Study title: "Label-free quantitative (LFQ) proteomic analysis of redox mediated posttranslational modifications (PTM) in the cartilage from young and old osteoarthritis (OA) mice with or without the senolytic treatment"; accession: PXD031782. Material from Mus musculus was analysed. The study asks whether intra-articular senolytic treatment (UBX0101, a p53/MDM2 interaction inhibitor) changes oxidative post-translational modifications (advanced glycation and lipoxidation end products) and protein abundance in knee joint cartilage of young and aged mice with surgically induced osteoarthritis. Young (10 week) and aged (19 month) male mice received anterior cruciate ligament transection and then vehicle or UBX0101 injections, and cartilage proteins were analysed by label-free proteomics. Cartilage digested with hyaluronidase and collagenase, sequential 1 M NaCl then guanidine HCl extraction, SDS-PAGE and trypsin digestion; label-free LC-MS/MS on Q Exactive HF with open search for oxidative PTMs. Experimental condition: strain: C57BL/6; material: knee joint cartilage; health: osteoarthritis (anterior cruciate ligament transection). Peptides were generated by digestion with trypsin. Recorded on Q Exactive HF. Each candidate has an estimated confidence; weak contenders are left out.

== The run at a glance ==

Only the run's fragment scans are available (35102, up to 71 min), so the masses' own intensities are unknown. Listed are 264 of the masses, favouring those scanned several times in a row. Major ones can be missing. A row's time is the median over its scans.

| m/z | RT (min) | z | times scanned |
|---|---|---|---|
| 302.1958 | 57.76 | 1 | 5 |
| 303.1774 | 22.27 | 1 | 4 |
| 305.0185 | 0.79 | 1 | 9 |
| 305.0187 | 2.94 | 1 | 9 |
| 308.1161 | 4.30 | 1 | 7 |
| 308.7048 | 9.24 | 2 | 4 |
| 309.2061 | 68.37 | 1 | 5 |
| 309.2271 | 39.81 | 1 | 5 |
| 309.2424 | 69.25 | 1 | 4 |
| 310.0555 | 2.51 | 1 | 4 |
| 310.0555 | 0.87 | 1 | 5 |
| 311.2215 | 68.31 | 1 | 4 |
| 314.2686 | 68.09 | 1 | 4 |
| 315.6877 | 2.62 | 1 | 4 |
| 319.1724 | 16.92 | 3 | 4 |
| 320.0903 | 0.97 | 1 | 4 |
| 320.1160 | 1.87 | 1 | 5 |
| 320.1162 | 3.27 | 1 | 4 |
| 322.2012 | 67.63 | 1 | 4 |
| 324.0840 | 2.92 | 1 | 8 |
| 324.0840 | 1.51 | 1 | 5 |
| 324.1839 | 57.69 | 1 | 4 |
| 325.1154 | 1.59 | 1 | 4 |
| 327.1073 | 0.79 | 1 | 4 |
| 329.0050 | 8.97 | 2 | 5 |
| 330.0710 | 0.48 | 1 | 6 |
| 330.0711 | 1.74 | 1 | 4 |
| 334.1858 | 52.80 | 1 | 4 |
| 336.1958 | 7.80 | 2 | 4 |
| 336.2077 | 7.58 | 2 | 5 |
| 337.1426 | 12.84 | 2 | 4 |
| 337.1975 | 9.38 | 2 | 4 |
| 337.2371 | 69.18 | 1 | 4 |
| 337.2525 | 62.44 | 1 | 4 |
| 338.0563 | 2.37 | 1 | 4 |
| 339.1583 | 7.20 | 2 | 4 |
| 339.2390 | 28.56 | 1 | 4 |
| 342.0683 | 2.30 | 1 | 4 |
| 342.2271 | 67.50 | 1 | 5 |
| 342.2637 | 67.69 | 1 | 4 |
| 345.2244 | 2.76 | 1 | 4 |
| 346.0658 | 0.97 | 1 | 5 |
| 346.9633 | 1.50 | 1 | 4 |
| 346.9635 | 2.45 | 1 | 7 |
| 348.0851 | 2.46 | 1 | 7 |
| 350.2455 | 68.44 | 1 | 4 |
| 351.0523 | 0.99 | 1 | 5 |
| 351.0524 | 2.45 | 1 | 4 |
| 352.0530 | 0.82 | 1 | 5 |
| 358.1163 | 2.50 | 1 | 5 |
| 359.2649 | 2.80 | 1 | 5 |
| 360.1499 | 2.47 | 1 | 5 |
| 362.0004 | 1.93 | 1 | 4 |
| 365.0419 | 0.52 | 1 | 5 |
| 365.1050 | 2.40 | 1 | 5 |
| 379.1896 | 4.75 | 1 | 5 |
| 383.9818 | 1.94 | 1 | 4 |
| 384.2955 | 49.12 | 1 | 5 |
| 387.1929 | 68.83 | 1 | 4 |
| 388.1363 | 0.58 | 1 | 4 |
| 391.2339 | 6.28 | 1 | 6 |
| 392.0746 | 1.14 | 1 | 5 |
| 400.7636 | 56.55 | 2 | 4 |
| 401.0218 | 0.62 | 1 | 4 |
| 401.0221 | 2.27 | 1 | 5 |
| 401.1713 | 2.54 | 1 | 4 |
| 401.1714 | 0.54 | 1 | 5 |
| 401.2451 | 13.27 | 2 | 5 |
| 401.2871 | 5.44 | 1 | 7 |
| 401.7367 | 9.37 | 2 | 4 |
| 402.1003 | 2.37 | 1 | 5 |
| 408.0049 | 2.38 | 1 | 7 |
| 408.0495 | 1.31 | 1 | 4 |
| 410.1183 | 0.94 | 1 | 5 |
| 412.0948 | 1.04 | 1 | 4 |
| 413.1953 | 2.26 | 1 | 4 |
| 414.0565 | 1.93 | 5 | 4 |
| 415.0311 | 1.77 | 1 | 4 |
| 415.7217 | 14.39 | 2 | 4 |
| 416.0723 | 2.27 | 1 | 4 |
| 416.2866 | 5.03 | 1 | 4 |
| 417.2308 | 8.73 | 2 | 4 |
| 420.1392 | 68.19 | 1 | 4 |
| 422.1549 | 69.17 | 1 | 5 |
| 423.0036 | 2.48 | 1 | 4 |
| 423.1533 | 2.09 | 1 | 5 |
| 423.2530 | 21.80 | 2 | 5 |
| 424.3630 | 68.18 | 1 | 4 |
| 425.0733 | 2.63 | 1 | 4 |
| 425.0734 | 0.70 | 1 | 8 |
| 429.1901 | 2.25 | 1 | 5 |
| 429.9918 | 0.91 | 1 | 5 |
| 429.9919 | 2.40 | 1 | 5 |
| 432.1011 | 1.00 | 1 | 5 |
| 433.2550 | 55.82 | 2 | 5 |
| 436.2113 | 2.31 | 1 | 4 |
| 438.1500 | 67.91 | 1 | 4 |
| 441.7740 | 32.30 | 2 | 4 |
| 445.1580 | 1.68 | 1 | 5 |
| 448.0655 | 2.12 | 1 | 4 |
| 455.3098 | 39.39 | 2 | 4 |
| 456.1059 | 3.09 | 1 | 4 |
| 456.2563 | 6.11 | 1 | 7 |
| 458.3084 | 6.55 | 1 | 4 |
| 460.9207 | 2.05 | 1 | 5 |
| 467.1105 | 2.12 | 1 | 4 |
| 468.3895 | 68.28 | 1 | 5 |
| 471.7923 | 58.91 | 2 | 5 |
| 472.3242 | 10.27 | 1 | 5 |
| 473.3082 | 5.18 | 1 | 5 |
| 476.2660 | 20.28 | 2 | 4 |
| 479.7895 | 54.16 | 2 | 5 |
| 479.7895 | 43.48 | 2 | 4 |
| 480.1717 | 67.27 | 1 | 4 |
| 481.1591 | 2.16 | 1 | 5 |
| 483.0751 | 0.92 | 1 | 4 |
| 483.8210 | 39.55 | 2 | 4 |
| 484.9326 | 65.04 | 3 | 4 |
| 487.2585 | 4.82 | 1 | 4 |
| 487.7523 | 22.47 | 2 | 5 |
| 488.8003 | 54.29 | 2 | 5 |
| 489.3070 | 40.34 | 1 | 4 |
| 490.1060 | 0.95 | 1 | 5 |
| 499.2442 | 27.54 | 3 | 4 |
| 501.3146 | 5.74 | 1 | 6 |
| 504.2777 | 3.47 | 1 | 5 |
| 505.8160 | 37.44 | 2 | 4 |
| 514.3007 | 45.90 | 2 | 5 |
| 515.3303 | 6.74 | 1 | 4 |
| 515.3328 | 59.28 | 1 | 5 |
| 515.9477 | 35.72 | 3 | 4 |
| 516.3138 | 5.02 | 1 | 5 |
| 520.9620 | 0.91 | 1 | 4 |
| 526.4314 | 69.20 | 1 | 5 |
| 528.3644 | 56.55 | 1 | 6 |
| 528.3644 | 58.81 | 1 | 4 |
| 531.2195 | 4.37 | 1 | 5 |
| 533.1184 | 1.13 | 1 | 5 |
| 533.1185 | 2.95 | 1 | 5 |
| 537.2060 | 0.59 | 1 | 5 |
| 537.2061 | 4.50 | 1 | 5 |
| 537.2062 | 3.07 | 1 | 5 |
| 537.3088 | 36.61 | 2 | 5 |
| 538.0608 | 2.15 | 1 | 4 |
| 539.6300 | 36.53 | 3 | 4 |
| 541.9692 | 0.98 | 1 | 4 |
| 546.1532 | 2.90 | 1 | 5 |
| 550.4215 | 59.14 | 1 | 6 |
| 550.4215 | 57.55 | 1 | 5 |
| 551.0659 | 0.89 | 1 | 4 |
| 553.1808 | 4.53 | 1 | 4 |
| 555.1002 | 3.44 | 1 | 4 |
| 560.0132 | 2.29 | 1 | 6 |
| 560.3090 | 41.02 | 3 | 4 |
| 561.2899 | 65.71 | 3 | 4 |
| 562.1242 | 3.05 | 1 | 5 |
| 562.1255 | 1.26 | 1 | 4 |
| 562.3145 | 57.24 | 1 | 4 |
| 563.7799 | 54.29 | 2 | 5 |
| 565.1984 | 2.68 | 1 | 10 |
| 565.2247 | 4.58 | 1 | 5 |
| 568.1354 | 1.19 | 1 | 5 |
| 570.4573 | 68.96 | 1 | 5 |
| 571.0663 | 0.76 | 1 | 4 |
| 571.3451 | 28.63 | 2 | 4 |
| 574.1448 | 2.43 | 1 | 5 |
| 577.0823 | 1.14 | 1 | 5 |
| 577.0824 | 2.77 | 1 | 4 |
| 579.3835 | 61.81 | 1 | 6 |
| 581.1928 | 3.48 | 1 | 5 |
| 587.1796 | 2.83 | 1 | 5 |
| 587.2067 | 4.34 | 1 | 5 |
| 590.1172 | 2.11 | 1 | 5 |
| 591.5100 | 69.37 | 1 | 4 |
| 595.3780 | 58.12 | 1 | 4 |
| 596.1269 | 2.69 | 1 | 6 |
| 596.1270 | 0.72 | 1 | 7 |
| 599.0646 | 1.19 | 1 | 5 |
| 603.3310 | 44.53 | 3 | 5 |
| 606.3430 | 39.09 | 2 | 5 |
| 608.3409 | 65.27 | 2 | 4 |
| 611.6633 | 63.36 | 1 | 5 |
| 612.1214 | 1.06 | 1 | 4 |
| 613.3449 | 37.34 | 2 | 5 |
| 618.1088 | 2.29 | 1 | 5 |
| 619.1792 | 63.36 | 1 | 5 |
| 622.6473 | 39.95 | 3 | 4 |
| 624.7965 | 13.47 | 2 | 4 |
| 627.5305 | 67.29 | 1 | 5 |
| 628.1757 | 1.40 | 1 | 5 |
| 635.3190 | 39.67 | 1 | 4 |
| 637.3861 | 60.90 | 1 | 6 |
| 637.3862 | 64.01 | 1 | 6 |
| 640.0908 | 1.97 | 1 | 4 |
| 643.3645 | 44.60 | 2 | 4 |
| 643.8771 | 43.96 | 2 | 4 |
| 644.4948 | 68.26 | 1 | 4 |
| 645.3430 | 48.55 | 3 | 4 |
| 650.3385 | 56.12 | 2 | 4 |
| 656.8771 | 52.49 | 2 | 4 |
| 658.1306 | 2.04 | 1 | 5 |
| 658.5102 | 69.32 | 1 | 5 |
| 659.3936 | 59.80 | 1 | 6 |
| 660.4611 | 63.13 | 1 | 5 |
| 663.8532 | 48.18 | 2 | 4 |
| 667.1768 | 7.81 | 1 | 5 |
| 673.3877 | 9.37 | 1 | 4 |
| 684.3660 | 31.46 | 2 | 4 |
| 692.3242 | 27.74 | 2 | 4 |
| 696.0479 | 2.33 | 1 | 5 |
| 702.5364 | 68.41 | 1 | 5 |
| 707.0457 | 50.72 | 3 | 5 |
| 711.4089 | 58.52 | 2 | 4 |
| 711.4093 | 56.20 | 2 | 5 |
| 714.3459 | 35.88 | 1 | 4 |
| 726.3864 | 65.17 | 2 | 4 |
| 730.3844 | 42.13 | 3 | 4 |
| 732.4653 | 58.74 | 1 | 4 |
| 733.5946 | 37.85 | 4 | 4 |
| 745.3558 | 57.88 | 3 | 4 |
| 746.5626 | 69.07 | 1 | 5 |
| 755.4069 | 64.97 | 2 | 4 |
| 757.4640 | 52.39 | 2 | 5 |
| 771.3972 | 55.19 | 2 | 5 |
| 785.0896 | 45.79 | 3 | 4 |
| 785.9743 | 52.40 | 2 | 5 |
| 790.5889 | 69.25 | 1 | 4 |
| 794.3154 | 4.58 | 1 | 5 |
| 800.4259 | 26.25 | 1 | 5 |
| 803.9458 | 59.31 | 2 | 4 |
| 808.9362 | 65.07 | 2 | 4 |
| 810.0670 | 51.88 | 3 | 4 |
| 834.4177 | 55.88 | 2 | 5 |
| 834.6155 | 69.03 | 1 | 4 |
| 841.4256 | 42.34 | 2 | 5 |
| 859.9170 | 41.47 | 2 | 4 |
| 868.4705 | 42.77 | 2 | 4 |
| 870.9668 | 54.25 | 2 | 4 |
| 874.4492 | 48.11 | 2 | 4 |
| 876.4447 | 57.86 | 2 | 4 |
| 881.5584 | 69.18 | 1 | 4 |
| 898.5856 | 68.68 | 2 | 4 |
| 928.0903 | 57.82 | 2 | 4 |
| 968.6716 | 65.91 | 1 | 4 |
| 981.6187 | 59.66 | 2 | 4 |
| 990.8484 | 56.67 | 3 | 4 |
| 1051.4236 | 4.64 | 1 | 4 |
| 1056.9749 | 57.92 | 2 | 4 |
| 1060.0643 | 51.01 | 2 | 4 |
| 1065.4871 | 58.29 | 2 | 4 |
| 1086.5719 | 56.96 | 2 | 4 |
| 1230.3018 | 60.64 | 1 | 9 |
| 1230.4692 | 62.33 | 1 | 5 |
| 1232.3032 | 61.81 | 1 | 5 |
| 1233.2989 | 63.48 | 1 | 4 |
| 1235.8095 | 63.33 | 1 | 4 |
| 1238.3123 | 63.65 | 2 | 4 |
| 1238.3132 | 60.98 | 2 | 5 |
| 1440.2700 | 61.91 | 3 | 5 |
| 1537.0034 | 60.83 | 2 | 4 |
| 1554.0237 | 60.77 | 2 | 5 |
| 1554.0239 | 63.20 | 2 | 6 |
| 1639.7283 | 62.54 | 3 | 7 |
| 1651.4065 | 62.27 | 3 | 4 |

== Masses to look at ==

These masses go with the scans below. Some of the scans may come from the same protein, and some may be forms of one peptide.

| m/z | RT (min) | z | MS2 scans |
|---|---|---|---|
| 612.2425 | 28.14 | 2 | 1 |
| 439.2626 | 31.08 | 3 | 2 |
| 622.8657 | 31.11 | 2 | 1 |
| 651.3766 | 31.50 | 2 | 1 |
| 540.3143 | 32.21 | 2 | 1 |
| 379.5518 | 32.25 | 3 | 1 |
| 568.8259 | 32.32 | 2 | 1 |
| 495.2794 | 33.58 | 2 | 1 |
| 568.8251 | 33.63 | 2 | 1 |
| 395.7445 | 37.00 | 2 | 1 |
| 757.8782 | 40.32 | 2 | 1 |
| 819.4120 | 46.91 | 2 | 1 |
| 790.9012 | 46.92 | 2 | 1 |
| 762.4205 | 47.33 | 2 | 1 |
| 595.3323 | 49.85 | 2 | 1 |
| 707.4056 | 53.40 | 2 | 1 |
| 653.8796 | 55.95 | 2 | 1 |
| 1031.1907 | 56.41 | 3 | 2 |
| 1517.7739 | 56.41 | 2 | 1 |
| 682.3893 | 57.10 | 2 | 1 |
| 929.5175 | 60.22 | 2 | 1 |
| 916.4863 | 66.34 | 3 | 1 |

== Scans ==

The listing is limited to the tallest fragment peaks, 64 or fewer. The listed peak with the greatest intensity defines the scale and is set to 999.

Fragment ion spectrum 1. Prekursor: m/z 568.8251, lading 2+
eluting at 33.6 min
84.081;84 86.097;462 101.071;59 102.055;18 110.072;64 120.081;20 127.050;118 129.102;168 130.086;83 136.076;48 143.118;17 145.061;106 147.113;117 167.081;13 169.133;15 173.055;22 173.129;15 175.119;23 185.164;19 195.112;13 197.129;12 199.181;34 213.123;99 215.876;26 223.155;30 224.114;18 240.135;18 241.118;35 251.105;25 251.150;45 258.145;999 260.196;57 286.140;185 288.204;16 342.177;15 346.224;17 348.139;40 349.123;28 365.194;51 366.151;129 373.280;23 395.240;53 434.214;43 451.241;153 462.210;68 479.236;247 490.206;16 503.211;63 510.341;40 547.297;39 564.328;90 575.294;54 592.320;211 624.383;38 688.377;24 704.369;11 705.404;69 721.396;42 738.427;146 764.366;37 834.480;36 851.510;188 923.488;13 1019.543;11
Identified fragments:
147.113  y1
260.196  y2
373.280  y3
510.341  y4
624.383  y5
738.427  y6
851.510  y7
173.055  b1
286.140  b2
764.366  b6
129.102  y1-18
130.086  y1-17
721.396  y6-17
834.480  y7-17
145.061  a1
258.145  a2
223.155  int. HI-28
251.150  int. HI
342.177  int. LNN
365.194  int. NHI
366.151  int. NNH
479.236  int. LNNH
84.081  Imm-K-17
86.097  Imm-L/I
110.072  Imm-H
Match: (+57.02)-DLLNNHILK
Probability: 85%
Source protein: Transforming growth factor-beta-induced protein ig-h3 (Tgfbi, P82198)

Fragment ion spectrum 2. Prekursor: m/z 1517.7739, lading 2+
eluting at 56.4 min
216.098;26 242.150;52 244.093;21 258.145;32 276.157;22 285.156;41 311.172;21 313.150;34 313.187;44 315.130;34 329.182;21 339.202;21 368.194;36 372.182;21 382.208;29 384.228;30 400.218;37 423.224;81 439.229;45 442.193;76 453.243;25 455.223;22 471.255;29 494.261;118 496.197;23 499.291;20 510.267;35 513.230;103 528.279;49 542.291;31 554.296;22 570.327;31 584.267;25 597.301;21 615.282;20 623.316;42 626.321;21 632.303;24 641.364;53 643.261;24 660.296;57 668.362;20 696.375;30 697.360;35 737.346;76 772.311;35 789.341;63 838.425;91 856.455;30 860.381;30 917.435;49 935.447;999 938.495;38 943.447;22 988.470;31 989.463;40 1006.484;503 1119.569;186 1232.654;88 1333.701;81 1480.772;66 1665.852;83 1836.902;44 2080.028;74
Identified fragments:
276.157  y2
423.224  y3
494.261  y4
737.346  y6
935.447  y8
1006.484  y9
1119.569  y10
1232.654  y11
1333.701  y12
1480.772  y13
1665.852  y15
2080.028  y19
242.150  b3
313.187  b4
384.228  b5
471.255  b6
528.279  b7
641.364  b8
856.455  b10
258.145  y2-18
917.435  y8-18
988.470  y9-18
989.463  y9-17
453.243  b6-18
510.267  b7-18
938.495  b11-17
216.098  int. NT
244.093  int. NE
285.156  int. GLN
311.172  int. LNT-18
313.150  int. PTN
315.130  int. NEA
329.182  int. LNT
442.193  int. PTNE
513.230  int. PTNEA
660.296  int. PTNEAF
Match: AAVAASGLNTVLEGDGQFTLLAPTNEAFEK
Probability: 99%
Source protein: Transforming growth factor-beta-induced protein ig-h3 (Tgfbi, P82198)

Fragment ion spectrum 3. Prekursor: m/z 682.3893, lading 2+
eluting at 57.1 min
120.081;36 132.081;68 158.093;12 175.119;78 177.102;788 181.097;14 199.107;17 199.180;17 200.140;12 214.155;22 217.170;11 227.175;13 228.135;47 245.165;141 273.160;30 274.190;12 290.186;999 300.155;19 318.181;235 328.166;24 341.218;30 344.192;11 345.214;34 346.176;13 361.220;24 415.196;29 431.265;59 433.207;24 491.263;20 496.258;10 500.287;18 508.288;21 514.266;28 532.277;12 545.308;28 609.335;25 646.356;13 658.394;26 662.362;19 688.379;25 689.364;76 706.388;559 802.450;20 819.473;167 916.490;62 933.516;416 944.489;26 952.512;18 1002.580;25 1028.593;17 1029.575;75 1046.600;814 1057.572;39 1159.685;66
Identified fragments:
175.119  y1
274.190  y2
361.220  y3
508.288  y4
609.335  y5
706.388  y6
819.473  y7
933.516  y8
1046.600  y9
1159.685  y10
318.181  b2
431.265  b3
545.308  b4
658.394  b5
158.093  y1-17
344.192  y3-17
491.263  y4-17
688.379  y6-18
689.364  y6-17
802.450  y7-17
916.490  y8-17
1028.593  y9-18
1029.575  y9-17
177.102  a1
290.186  a2
181.097  int. PT-18
199.107  int. PT
199.180  int. IL-28
200.140  int. LN-28
227.175  int. IL
228.135  int. LN
328.166  int. PTF-18
341.218  int. ILN
346.176  int. PTF
433.207  int. PTFS
532.277  int. PTFSV
120.081  Imm-F
Match: (+57.02)-FILNLPTFSVR
Probability: 85%
Source protein: Proteasome subunit beta type-2 (Psmb2, Q9R1P3)

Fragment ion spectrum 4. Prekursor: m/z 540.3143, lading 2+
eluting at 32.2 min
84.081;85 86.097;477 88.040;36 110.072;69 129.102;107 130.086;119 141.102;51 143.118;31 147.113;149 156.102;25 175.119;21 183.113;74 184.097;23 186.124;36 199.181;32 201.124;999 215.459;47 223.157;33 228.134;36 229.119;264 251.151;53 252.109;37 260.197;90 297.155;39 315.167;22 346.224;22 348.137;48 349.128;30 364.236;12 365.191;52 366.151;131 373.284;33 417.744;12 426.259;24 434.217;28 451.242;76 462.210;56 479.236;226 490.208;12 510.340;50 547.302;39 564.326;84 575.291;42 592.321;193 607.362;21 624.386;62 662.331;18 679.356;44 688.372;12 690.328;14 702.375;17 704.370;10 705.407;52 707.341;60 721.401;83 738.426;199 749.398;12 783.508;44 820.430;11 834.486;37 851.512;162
Relative to scan 1, this peptide measures about 57.02 Da lighter. Shared peaks include scan 1's y1, y2, y3, y4, y5, y6 and y7. Moved by the same mass: that scan's b2 to 229.119, b6 to 707.341.
Identified fragments:
147.113  y1
260.197  y2
373.284  y3
510.340  y4
624.386  y5
738.426  y6
851.512  y7
426.259  y7^2
229.119  b2
707.341  b6
820.430  b7
129.102  y1-18
130.086  y1-17
607.362  y5-17
721.401  y6-17
834.486  y7-17
417.744  y7-17^2
88.040  a1
201.124  a2
679.356  a6
223.157  int. HI-28
228.134  int. LN
251.151  int. HI
252.109  int. NH
364.236  int. HIL
365.191  int. NHI
366.151  int. NNH
479.236  int. LNNH
84.081  Imm-K-17
86.097  Imm-L/I
110.072  Imm-H
Match: DLLNNHILK
Probability: 99%
Source protein: Transforming growth factor-beta-induced protein ig-h3 (Tgfbi, P82198)

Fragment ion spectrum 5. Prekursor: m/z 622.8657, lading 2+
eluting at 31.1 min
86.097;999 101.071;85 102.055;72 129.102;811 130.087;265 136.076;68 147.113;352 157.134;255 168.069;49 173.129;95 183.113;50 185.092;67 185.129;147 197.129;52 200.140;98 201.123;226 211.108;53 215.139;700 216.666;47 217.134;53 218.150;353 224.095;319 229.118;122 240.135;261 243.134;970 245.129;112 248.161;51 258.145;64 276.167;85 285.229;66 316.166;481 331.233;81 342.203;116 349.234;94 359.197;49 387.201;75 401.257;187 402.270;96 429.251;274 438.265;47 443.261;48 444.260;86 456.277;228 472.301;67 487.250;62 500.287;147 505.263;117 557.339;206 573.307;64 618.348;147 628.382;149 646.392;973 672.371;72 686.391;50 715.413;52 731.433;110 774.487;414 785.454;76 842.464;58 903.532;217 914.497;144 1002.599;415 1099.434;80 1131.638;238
Identified fragments:
147.113  y1
218.150  y2
331.233  y3
402.270  y4
646.392  y6
774.487  y7
903.532  y8
1002.599  y9
1131.638  y10
243.134  b2
342.203  b3
914.497  b8
129.102  y1-18
130.087  y1-17
200.140  y2-18
201.123  y2-17
443.261  y8-18^2
215.139  a2
157.134  int. AI-28
185.129  int. AI
211.108  int. EV-18
217.134  int. PF-28
229.118  int. EV
240.135  int. EK-18
245.129  int. PF
258.145  int. EK
316.166  int. PFA
429.251  int. PFAI
444.260  int. KPFA
500.287  int. PFAIA
86.097  Imm-L/I
102.055  Imm-E
Match: IEVEKPFAIAK
Probability: 99%
Source protein: Peptidyl-prolyl cis-trans isomerase B (Ppib, P24369)

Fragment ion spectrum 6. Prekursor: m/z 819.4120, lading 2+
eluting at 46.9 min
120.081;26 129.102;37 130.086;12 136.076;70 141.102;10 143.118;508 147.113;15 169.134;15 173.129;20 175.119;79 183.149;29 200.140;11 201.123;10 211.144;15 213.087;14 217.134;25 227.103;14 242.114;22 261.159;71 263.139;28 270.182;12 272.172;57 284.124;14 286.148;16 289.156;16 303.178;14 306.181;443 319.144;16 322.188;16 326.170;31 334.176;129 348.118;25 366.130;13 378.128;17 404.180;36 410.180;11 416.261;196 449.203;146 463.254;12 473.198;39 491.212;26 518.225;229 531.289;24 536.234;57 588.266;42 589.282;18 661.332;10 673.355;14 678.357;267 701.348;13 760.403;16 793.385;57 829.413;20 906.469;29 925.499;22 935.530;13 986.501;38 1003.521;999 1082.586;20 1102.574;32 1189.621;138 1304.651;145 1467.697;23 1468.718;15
Identified fragments:
175.119  y1
303.178  y2
416.261  y3
531.289  y4
678.357  y5
793.385  y6
906.469  y7
1003.521  y8
1189.621  y10
1304.651  y11
334.176  b2
449.203  b3
536.234  b4
286.148  y2-17
661.332  y5-17
986.501  y8-17
518.225  b4-18
143.118  a1
306.181  a2
183.149  int. PI-28
211.144  int. PI
326.170  int. PID
348.118  int. YDS-18
366.130  int. YDS
378.128  int. DFD
491.212  int. IDFD
588.266  int. PIDFD
701.348  int. PIDFDL
120.081  Imm-F
136.076  Imm-Y
Match: (+57.02)-LYDSVPIDFDLQR
Probability: 75%
Source protein: Collagen, type XXII, alpha 1 (Col22a1, E9Q7P1), if the peptide is right

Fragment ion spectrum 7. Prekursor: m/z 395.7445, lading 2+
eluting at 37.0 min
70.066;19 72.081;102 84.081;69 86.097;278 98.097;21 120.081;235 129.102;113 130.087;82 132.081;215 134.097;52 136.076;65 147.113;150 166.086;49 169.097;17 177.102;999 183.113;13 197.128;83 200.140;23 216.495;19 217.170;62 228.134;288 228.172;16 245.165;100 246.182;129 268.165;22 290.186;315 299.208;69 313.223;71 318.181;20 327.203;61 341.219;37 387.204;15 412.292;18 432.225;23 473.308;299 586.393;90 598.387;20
Identified fragments:
147.113  y1
246.182  y2
473.308  y5
586.393  y6
318.181  b2
432.225  b4
129.102  y1-18
130.087  y1-17
228.172  y2-18
177.102  a1
290.186  a2
228.134  int. LGG
327.203  int. GGLV
341.219  int. LGGL
72.081  Imm-V
84.081  Imm-K-17
86.097  Imm-L/I
120.081  Imm-F
Match: (+57.02)-FLGGLVK
Probability: 90%
Source protein: Extended synaptotagmin-1 (Esyt1, Q3U7R1)

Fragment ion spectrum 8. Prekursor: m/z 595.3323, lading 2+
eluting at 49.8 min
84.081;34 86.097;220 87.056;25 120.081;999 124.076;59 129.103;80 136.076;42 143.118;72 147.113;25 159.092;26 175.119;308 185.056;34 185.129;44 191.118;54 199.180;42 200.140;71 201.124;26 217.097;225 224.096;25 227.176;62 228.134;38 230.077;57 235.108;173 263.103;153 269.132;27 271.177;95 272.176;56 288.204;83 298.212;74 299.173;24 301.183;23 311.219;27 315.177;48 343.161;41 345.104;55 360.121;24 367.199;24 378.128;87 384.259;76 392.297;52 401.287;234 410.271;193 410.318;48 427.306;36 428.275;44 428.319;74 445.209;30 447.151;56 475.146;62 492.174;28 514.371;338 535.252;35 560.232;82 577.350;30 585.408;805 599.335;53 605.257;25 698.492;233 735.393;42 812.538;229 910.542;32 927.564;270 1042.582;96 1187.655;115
Identified fragments:
175.119  y1
288.204  y2
401.287  y3
514.371  y4
585.408  y5
698.492  y6
812.538  y7
927.564  y8
1042.582  y9
263.103  b2
378.128  b3
492.174  b4
605.257  b5
271.177  y2-17
384.259  y3-17
910.542  y8-17
360.121  b3-18
475.146  b4-17
235.108  a2
185.129  int. LA
199.180  int. IL-28
200.140  int. NL-28
227.176  int. IL
228.134  int. NL
230.077  int. DN
298.212  int. LAI
299.173  int. NLA
343.161  int. DNL
345.104  int. DDN
86.097  Imm-L/I
87.056  Imm-N
120.081  Imm-F
Match: FDDNLAILLR
Probability: 99%
Source protein: Three-prime repair exonuclease 1 (Trex1, Q91XB0)

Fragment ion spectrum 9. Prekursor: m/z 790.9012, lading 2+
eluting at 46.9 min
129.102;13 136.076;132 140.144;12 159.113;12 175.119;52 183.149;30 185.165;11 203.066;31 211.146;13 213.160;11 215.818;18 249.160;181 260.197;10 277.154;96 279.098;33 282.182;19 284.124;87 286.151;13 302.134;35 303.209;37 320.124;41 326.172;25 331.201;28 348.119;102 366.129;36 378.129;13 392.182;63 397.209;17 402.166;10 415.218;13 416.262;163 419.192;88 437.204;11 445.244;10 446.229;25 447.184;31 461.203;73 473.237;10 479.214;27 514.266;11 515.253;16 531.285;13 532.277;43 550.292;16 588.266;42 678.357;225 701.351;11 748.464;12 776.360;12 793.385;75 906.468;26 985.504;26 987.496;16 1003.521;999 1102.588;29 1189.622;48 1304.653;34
Identified fragments:
175.119  y1
416.262  y3
531.285  y4
678.357  y5
793.385  y6
906.468  y7
1003.521  y8
1102.588  y9
1189.622  y10
1304.653  y11
277.154  b2
392.182  b3
479.214  b4
286.151  y2-17
514.266  y4-17
776.360  y6-17
985.504  y8-18
461.203  b4-18
249.160  a2
183.149  int. PI-28
203.066  int. DS
211.146  int. PI
279.098  int. YD
284.124  int. DSV-18
302.134  int. DSV
326.172  int. PID
348.119  int. YDS-18
366.129  int. YDS
378.129  int. DFD
473.237  int. PIDF
588.266  int. PIDFD
701.351  int. PIDFDL
136.076  Imm-Y
Match: LYDSVPIDFDLQR
Probability: 99%
Source protein: Collagen, type XXII, alpha 1 (Col22a1, E9Q7P1)

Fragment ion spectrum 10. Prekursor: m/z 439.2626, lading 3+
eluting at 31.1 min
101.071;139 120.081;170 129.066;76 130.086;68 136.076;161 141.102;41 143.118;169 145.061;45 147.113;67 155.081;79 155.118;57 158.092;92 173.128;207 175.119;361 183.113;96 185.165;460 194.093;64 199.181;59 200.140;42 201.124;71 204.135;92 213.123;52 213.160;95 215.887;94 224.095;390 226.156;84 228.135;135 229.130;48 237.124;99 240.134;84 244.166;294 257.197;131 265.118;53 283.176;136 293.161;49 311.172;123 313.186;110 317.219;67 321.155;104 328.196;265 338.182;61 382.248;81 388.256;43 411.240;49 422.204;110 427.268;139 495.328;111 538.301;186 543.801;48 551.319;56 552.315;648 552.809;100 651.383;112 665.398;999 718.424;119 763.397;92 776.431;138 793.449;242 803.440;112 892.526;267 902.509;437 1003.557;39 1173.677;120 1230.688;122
Identified fragments: no assignments
Match: unknown

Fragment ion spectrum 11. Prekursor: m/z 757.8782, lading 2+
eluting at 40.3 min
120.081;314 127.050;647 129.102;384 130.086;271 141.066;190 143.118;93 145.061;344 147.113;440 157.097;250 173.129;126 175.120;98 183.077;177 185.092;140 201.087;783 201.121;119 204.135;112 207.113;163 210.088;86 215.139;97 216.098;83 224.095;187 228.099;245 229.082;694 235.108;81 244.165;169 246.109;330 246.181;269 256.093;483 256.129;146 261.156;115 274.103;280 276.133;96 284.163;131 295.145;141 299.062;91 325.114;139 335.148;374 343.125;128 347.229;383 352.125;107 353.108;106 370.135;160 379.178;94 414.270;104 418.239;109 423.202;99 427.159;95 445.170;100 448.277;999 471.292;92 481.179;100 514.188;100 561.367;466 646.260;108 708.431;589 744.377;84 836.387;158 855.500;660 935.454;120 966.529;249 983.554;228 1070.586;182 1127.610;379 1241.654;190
Identified fragments:
147.113  y1
246.181  y2
347.229  y3
448.277  y4
561.367  y5
708.431  y6
855.500  y7
983.554  y8
1070.586  y9
1127.610  y10
1241.654  y11
274.103  b2
445.170  b4
129.102  y1-18
130.086  y1-17
966.529  y8-17
256.093  b2-18
370.135  b3-18
427.159  b4-18
514.188  b5-18
145.061  a1
246.109  a2
215.139  int. IT
216.098  int. TN
276.133  int. QF
295.145  int. FF
423.202  int. QFF
120.081  Imm-F
Match: (+57.02)-DTNGSQFFITTVK
Probability: 55%
Lower-ranked matches: D(+57.02)TNGSQFFITTVK (confidence 10%)
Source protein: Peptidyl-prolyl cis-trans isomerase B (Ppib, P24369), if the peptide is right

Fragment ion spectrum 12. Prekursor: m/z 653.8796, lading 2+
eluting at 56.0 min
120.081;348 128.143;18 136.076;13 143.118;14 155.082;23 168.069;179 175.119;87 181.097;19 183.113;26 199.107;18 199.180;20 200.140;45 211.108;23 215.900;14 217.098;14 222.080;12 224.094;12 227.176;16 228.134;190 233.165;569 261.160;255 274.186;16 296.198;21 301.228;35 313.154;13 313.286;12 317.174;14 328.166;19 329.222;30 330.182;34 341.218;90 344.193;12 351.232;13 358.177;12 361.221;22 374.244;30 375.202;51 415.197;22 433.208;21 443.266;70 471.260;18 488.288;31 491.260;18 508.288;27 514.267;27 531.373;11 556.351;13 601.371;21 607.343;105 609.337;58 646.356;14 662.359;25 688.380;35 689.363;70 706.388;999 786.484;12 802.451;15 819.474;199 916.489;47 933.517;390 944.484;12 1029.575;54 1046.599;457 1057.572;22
Against scan 3, the neutral mass is about 57.02 Da lighter. The peaks in common include scan 3's y2, y3, y4, y5, y6, y7, y8 and y9. Shifted by that mass: that scan's b2 to 261.160, b3 to 374.244, b4 to 488.288, b5 to 601.371.
Identified fragments:
175.119  y1
274.186  y2
361.221  y3
508.288  y4
609.337  y5
706.388  y6
819.474  y7
933.517  y8
1046.599  y9
261.160  b2
374.244  b3
488.288  b4
601.371  b5
344.193  y3-17
491.260  y4-17
688.380  y6-18
689.363  y6-17
802.451  y7-17
916.489  y8-17
1029.575  y9-17
471.260  b4-17
233.165  a2
181.097  int. PT-18
199.107  int. PT
199.180  int. IL-28
200.140  int. LN-28
227.176  int. IL
228.134  int. LN
341.218  int. ILN
433.208  int. PTFS
120.081  Imm-F
Match: FILNLPTFSVR
Probability: 99%
Source protein: Proteasome subunit beta type-2 (Psmb2, Q9R1P3)

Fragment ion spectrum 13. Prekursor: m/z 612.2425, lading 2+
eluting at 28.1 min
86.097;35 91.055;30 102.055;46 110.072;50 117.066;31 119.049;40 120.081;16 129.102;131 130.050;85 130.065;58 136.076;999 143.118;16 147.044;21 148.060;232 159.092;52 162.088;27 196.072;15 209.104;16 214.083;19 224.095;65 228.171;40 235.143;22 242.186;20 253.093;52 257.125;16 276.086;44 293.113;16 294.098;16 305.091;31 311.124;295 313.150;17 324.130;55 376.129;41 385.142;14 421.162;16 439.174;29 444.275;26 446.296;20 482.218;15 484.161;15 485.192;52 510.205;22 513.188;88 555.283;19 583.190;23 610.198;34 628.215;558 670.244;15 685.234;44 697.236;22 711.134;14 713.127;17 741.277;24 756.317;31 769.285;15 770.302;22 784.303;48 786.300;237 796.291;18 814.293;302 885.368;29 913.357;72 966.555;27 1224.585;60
Identified fragments:
148.060  y1
311.124  y2
305.091  b2
376.129  b3
513.188  b4
628.215  b5
814.293  b6
913.357  b7
130.050  y1-18
293.113  y2-18
610.198  b5-18
117.066  a1
485.192  a4
786.300  a6
885.368  a7
209.104  int. AH
253.093  int. HD
324.130  int. AHD
439.174  int. HDW
484.161  int. C(+57.02)AHD
102.055  Imm-E
110.072  Imm-H
136.076  Imm-Y
159.092  Imm-W
Match: (+57.02)-SC(+57.02)AHDWVYE
Probability: 90%
Source protein: Nucleoside diphosphate kinase B (Nme2, Q01768)

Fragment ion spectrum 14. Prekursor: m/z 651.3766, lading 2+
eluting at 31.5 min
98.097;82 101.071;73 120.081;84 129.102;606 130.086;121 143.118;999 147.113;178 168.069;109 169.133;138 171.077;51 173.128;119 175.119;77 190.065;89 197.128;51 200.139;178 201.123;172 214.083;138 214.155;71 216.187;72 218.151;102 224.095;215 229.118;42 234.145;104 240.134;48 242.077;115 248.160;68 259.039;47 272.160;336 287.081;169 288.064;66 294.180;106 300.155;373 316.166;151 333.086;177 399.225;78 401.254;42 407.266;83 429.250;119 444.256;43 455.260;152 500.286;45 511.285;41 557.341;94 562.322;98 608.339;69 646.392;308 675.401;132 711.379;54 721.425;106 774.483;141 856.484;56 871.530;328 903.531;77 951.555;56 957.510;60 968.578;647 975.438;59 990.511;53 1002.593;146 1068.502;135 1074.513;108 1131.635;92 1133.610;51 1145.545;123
Relative to scan 5, this peptide measures about 57.02 Da heavier. Recurring here: that scan's y1, y2, y6, y7, y8, y9 and y10. Shifted by that mass: that scan's b2 to 300.155, b3 to 399.225.
Identified fragments:
147.113  y1
218.151  y2
646.392  y6
774.483  y7
903.531  y8
1002.593  y9
1131.635  y10
300.155  b2
399.225  b3
129.102  y1-18
130.086  y1-17
200.139  y2-18
201.123  y2-17
143.118  a1
272.160  a2
316.166  int. PFA
429.250  int. PFAI
500.286  int. PFAIA
120.081  Imm-F
Match: (+57.02)-IEVEKPFAIAK
Probability: 85%
Source protein: Peptidyl-prolyl cis-trans isomerase B (Ppib, P24369)

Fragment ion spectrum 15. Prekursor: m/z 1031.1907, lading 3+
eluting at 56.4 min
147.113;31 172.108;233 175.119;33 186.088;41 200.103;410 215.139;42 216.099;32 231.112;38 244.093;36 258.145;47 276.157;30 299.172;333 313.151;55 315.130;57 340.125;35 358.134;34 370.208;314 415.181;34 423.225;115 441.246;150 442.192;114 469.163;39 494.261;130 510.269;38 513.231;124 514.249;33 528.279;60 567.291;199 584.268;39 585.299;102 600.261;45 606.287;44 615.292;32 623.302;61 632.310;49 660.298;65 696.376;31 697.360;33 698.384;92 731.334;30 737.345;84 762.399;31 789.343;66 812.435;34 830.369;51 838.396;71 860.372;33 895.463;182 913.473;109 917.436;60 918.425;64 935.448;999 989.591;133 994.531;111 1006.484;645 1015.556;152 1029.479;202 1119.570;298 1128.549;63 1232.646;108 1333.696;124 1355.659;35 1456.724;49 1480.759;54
Relative to scan 2, this peptide measures about 57.02 Da heavier. Shared peaks include scan 2's y4, y6, y8, y9, y10, y11, y12 and y13. Moved by the same mass: that scan's b3 to 299.172, b4 to 370.208, b5 to 441.246, b6 to 528.279, b7 to 585.299.
Identified fragments:
147.113  y1
276.157  y2
423.225  y3
494.261  y4
623.302  y5
737.345  y6
838.396  y7
935.448  y8
1006.484  y9
1119.570  y10
1232.646  y11
1333.696  y12
1480.759  y13
200.103  b2
299.172  b3
370.208  b4
441.246  b5
528.279  b6
585.299  b7
698.384  b8
812.435  b9
913.473  b10
258.145  y2-18
917.436  y8-18
918.425  y8-17
510.269  b6-18
567.291  b7-18
895.463  b10-18
994.531  b11-18
172.108  a2
186.088  int. GQ
215.139  int. TL
216.099  int. NT
244.093  int. NE
313.151  int. PTN
315.130  int. NEA
358.134  int. GDGQ
415.181  int. LEGD
442.192  int. PTNE
513.231  int. PTNEA
660.298  int. PTNEAF
Match: (+57.02)-AAVAASGLNTVLEGDGQFTLLAPTNEAFEK
Probability: 75%
Source protein: Transforming growth factor-beta-induced protein ig-h3 (Tgfbi, P82198), if the peptide is right

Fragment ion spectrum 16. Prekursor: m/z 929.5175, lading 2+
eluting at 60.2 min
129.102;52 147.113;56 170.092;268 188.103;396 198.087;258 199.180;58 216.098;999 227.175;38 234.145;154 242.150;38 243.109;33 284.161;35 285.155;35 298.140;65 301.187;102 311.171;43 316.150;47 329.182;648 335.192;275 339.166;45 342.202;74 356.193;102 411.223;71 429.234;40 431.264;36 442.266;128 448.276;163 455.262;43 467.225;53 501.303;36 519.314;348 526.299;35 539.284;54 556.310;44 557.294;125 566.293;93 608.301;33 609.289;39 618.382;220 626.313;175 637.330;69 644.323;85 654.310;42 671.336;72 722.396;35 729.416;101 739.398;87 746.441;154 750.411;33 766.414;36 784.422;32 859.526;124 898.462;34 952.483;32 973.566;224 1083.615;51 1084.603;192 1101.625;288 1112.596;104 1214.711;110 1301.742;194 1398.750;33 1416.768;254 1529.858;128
Identified fragments: no assignments
Match: not identified

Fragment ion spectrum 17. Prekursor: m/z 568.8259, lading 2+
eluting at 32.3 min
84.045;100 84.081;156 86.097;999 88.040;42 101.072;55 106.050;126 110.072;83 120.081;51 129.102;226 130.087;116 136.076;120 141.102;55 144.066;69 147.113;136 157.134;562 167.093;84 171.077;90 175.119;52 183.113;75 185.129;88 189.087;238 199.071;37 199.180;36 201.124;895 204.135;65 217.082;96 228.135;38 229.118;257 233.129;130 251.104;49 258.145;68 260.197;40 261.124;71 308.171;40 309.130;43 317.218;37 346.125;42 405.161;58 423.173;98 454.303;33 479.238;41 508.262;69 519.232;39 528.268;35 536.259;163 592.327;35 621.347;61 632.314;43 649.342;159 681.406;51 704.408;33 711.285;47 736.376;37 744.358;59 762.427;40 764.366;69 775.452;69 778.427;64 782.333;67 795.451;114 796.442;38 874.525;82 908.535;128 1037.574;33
The same precursor as scan 1. A modification may sit on another residue here, which would move the fragments between the two sites. Shared peaks include that scan's b6, y1 and y2.
Identified fragments:
147.113  y1
260.197  y2
681.406  y5
795.451  y6
908.535  y7
229.118  b2
764.366  b6
129.102  y1-18
130.087  y1-17
778.427  y6-17
88.040  a1
201.124  a2
736.376  a6
228.135  int. LN
308.171  int. H(+57.02)I
309.130  int. NH(+57.02)
423.173  int. NNH(+57.02)
536.259  int. LNNH(+57.02)
84.081  Imm-K-17
86.097  Imm-L/I
110.072  Imm-H
Match: DLLNNH(+57.02)ILK
Probability: 75%
Source protein: Transforming growth factor-beta-induced protein ig-h3 (Tgfbi, P82198), if the peptide is right

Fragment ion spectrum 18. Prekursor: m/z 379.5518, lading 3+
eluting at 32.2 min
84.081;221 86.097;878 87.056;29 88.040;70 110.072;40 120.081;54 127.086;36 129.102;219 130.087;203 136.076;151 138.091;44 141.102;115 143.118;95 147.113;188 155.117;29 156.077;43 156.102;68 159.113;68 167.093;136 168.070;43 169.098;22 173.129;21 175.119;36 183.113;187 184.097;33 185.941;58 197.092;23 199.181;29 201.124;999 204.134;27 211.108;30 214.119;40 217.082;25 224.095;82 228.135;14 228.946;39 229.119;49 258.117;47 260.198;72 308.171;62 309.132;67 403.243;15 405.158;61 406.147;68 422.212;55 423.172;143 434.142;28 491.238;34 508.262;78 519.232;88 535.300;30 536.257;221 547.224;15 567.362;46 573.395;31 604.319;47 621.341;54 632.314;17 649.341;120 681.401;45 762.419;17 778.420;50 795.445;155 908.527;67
Against scan 4, this peptide measures about 57.02 Da heavier. Shared peaks include scan 4's b2, y1 and y2. Moved by the same mass: that scan's y4 to 567.362, y5 to 681.401, y6 to 795.445, y7 to 908.527.
Identified fragments:
147.113  y1
260.198  y2
567.362  y4
681.401  y5
795.445  y6
908.527  y7
229.119  b2
129.102  y1-18
130.087  y1-17
778.420  y6-17
211.108  b2-18
88.040  a1
201.124  a2
228.135  int. LN
308.171  int. H(+57.02)I
309.132  int. NH(+57.02)
422.212  int. NH(+57.02)I
423.172  int. NNH(+57.02)
535.300  int. NH(+57.02)IL
536.257  int. LNNH(+57.02)
84.081  Imm-K-17
86.097  Imm-L/I
87.056  Imm-N
110.072  Imm-H
Match: DLLNNH(+57.02)ILK
Probability: 75%
Source protein: Transforming growth factor-beta-induced protein ig-h3 (Tgfbi, P82198), if the peptide is right

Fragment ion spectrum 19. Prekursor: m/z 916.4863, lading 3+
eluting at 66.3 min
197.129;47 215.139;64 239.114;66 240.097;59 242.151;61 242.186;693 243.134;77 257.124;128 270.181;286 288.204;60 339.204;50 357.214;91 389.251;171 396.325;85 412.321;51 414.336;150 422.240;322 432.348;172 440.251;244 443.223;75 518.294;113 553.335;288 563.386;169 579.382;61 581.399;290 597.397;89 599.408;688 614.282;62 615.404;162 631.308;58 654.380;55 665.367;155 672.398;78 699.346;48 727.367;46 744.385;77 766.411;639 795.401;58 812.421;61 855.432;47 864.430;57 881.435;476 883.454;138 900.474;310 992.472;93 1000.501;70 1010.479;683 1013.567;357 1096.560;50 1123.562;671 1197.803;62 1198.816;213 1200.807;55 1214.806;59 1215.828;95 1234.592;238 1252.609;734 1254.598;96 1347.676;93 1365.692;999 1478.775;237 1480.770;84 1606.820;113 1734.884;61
Identified fragments:
288.204  y2
389.251  y3
518.294  y4
665.367  y5
766.411  y6
881.435  y7
1010.479  y8
1123.562  y9
1252.609  y10
1365.692  y11
1478.775  y12
1606.820  y13
1734.884  y14
270.181  b2
357.214  b3
672.398  b6
900.474  b8
1013.567  b9
992.472  y8-18
1234.592  y10-18
1347.676  y11-18
795.401  y13-17^2
339.204  b3-18
440.251  b4-18
553.335  b5-18
654.380  b6-18
883.454  b8-17
242.186  a2
197.129  int. TI-18
215.139  int. TI
242.151  int. IQ
243.134  int. IE
257.124  int. QQ
443.223  int. ITNN
Match: (+57.02)-VISTITNNIQQIIEIEDTFETLR
Probability: 65%
Source protein: Transforming growth factor-beta-induced protein ig-h3 (Tgfbi, P82198), if the peptide is right

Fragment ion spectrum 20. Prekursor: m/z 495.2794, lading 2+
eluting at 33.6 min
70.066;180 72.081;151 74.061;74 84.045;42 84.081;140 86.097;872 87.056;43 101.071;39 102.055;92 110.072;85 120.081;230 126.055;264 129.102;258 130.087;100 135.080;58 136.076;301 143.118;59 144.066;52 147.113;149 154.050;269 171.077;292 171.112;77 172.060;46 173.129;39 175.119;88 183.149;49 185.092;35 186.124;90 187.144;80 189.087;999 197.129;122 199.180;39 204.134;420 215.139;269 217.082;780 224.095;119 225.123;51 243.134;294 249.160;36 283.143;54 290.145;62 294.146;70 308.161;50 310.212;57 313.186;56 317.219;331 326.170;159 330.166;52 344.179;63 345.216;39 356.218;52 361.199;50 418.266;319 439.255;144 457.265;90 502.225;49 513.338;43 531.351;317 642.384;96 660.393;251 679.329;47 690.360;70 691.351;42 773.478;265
Identified fragments:
147.113  y1
204.134  y2
317.219  y3
418.266  y4
531.351  y5
660.393  y6
773.478  y7
217.082  b2
330.166  b3
129.102  y1-18
130.087  y1-17
186.124  y2-18
513.338  y5-18
642.384  y6-18
189.087  a2
143.118  int. LG-28
171.112  int. LG
187.144  int. LT-28
197.129  int. LT-18
215.139  int. LT
225.123  int. EL-18
243.134  int. EL
356.218  int. LEL
457.265  int. LELT
74.061  Imm-T
84.045  Imm-E-18
84.081  Imm-K-17
86.097  Imm-L/I
102.055  Imm-E
Match: SELELTLGK
Probability: 99%
Source protein: Plectin (Plec, Q9QXS1)

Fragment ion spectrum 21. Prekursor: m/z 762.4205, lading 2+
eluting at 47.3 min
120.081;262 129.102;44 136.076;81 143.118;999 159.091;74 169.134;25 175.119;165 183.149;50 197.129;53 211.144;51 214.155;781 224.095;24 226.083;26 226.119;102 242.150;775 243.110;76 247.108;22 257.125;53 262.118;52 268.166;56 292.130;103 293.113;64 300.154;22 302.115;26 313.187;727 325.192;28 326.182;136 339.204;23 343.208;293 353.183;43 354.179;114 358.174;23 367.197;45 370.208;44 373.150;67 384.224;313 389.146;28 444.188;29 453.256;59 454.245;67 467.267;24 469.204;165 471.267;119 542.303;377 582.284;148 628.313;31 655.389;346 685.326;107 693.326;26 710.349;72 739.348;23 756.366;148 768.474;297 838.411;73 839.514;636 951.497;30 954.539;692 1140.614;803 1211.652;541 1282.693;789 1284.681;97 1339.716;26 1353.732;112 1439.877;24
Identified fragments:
175.119  y1
343.208  y3
471.267  y4
542.303  y5
655.389  y6
768.474  y7
839.514  y8
954.539  y9
1140.614  y10
1211.652  y11
1282.693  y12
1353.732  y13
242.150  b2
313.187  b3
384.224  b4
685.326  b6
756.366  b7
326.182  y3-17
453.256  y4-18
454.245  y4-17
143.118  a1
214.155  a2
226.119  int. QP
300.154  int. DAL
302.115  int. WD
373.150  int. AWD
444.188  int. AAWD
159.091  Imm-W
Match: (+57.02)-LAAAWDALIAQPAR
Probability: 85%
Source protein: ADP-dependent glucokinase (Adpgk, Q8VDL4)

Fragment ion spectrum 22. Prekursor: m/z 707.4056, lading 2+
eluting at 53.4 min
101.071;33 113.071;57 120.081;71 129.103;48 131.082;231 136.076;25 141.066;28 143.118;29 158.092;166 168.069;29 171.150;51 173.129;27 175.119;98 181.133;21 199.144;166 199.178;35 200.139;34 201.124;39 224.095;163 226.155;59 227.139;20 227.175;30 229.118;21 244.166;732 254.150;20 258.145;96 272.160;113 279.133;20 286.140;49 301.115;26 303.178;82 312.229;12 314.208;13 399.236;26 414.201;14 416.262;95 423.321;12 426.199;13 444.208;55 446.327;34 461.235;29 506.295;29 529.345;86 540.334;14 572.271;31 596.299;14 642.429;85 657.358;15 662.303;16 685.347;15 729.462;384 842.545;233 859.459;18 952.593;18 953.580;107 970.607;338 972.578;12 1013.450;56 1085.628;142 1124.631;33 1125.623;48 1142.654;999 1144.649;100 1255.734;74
Identified fragments:
175.119  y1
303.178  y3
416.262  y4
529.345  y5
642.429  y6
729.462  y7
842.545  y8
970.607  y9
1085.628  y10
1142.654  y11
1255.734  y12
272.160  b2
444.208  b4
572.271  b5
685.347  b6
158.092  y1-17
399.236  y4-17
952.593  y9-18
953.580  y9-17
1125.623  y11-17
254.150  b2-18
426.199  b4-18
131.082  a1
244.166  a2
657.358  a6
173.129  int. LS-28
201.124  int. LS
227.175  int. LL
286.140  int. LGD
301.115  int. GDQ
314.208  int. LSL
414.201  int. LGDQ
101.071  Imm-Q
Match: (+57.02)-TLGDQLSLLLGAR
Probability: 75%
Source protein: C-type mannose receptor 2 (Mrc2, Q64449), if the peptide is right

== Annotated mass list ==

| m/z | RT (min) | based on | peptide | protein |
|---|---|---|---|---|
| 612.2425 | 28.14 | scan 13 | (+57.02)-SC(+57.02)AHDWVYE | Nme2 |
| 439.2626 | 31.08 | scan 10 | unlabelled | - |
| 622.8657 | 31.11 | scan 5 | IEVEKPFAIAK | Ppib |
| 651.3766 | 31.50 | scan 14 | (+57.02)-IEVEKPFAIAK | Ppib |
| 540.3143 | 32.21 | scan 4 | DLLNNHILK | Tgfbi |
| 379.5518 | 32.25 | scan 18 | DLLNNH(+57.02)ILK (uncertain) | Tgfbi, if the peptide is right |
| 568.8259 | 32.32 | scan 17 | DLLNNH(+57.02)ILK (uncertain) | Tgfbi, if the peptide is right |
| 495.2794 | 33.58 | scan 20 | SELELTLGK | Plec |
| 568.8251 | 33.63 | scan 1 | (+57.02)-DLLNNHILK | Tgfbi |
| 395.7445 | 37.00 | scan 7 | (+57.02)-FLGGLVK | Esyt1 |
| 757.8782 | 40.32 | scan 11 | (+57.02)-DTNGSQFFITTVK (uncertain) | Ppib, if the peptide is right |
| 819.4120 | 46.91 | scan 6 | (+57.02)-LYDSVPIDFDLQR (uncertain) | Col22a1, if the peptide is right |
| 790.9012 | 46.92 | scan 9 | LYDSVPIDFDLQR | Col22a1 |
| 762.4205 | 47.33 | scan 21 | (+57.02)-LAAAWDALIAQPAR | Adpgk |
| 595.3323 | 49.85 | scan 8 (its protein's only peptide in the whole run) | FDDNLAILLR | Trex1 (rests on one peptide) |
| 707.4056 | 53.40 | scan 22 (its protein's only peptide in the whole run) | (+57.02)-TLGDQLSLLLGAR (uncertain) | Mrc2, if the peptide is right (rests on one peptide) |
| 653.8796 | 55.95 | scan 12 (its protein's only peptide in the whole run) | FILNLPTFSVR | Psmb2 (rests on one peptide) |
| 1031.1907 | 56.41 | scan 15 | (+57.02)-AAVAASGLNTVLEGDGQFTLLAPTNEAFEK (uncertain) | Tgfbi, if the peptide is right |
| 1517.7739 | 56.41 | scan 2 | AAVAASGLNTVLEGDGQFTLLAPTNEAFEK | Tgfbi |
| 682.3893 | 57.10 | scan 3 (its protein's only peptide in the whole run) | (+57.02)-FILNLPTFSVR | Psmb2 (rests on one peptide) |
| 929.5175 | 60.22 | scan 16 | unlabelled | - |
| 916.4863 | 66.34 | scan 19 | (+57.02)-VISTITNNIQQIIEIEDTFETLR (uncertain) | Tgfbi, if the peptide is right |

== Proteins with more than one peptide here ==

- Scans 1, 2 and 4: 2 peptides of Transforming growth factor-beta-induced protein ig-h3 (Tgfbi, P82198). These scans cover residues 258-287 and 305-313 of its 683 residues. Scans 15, 17, 18 and 19 may belong here too.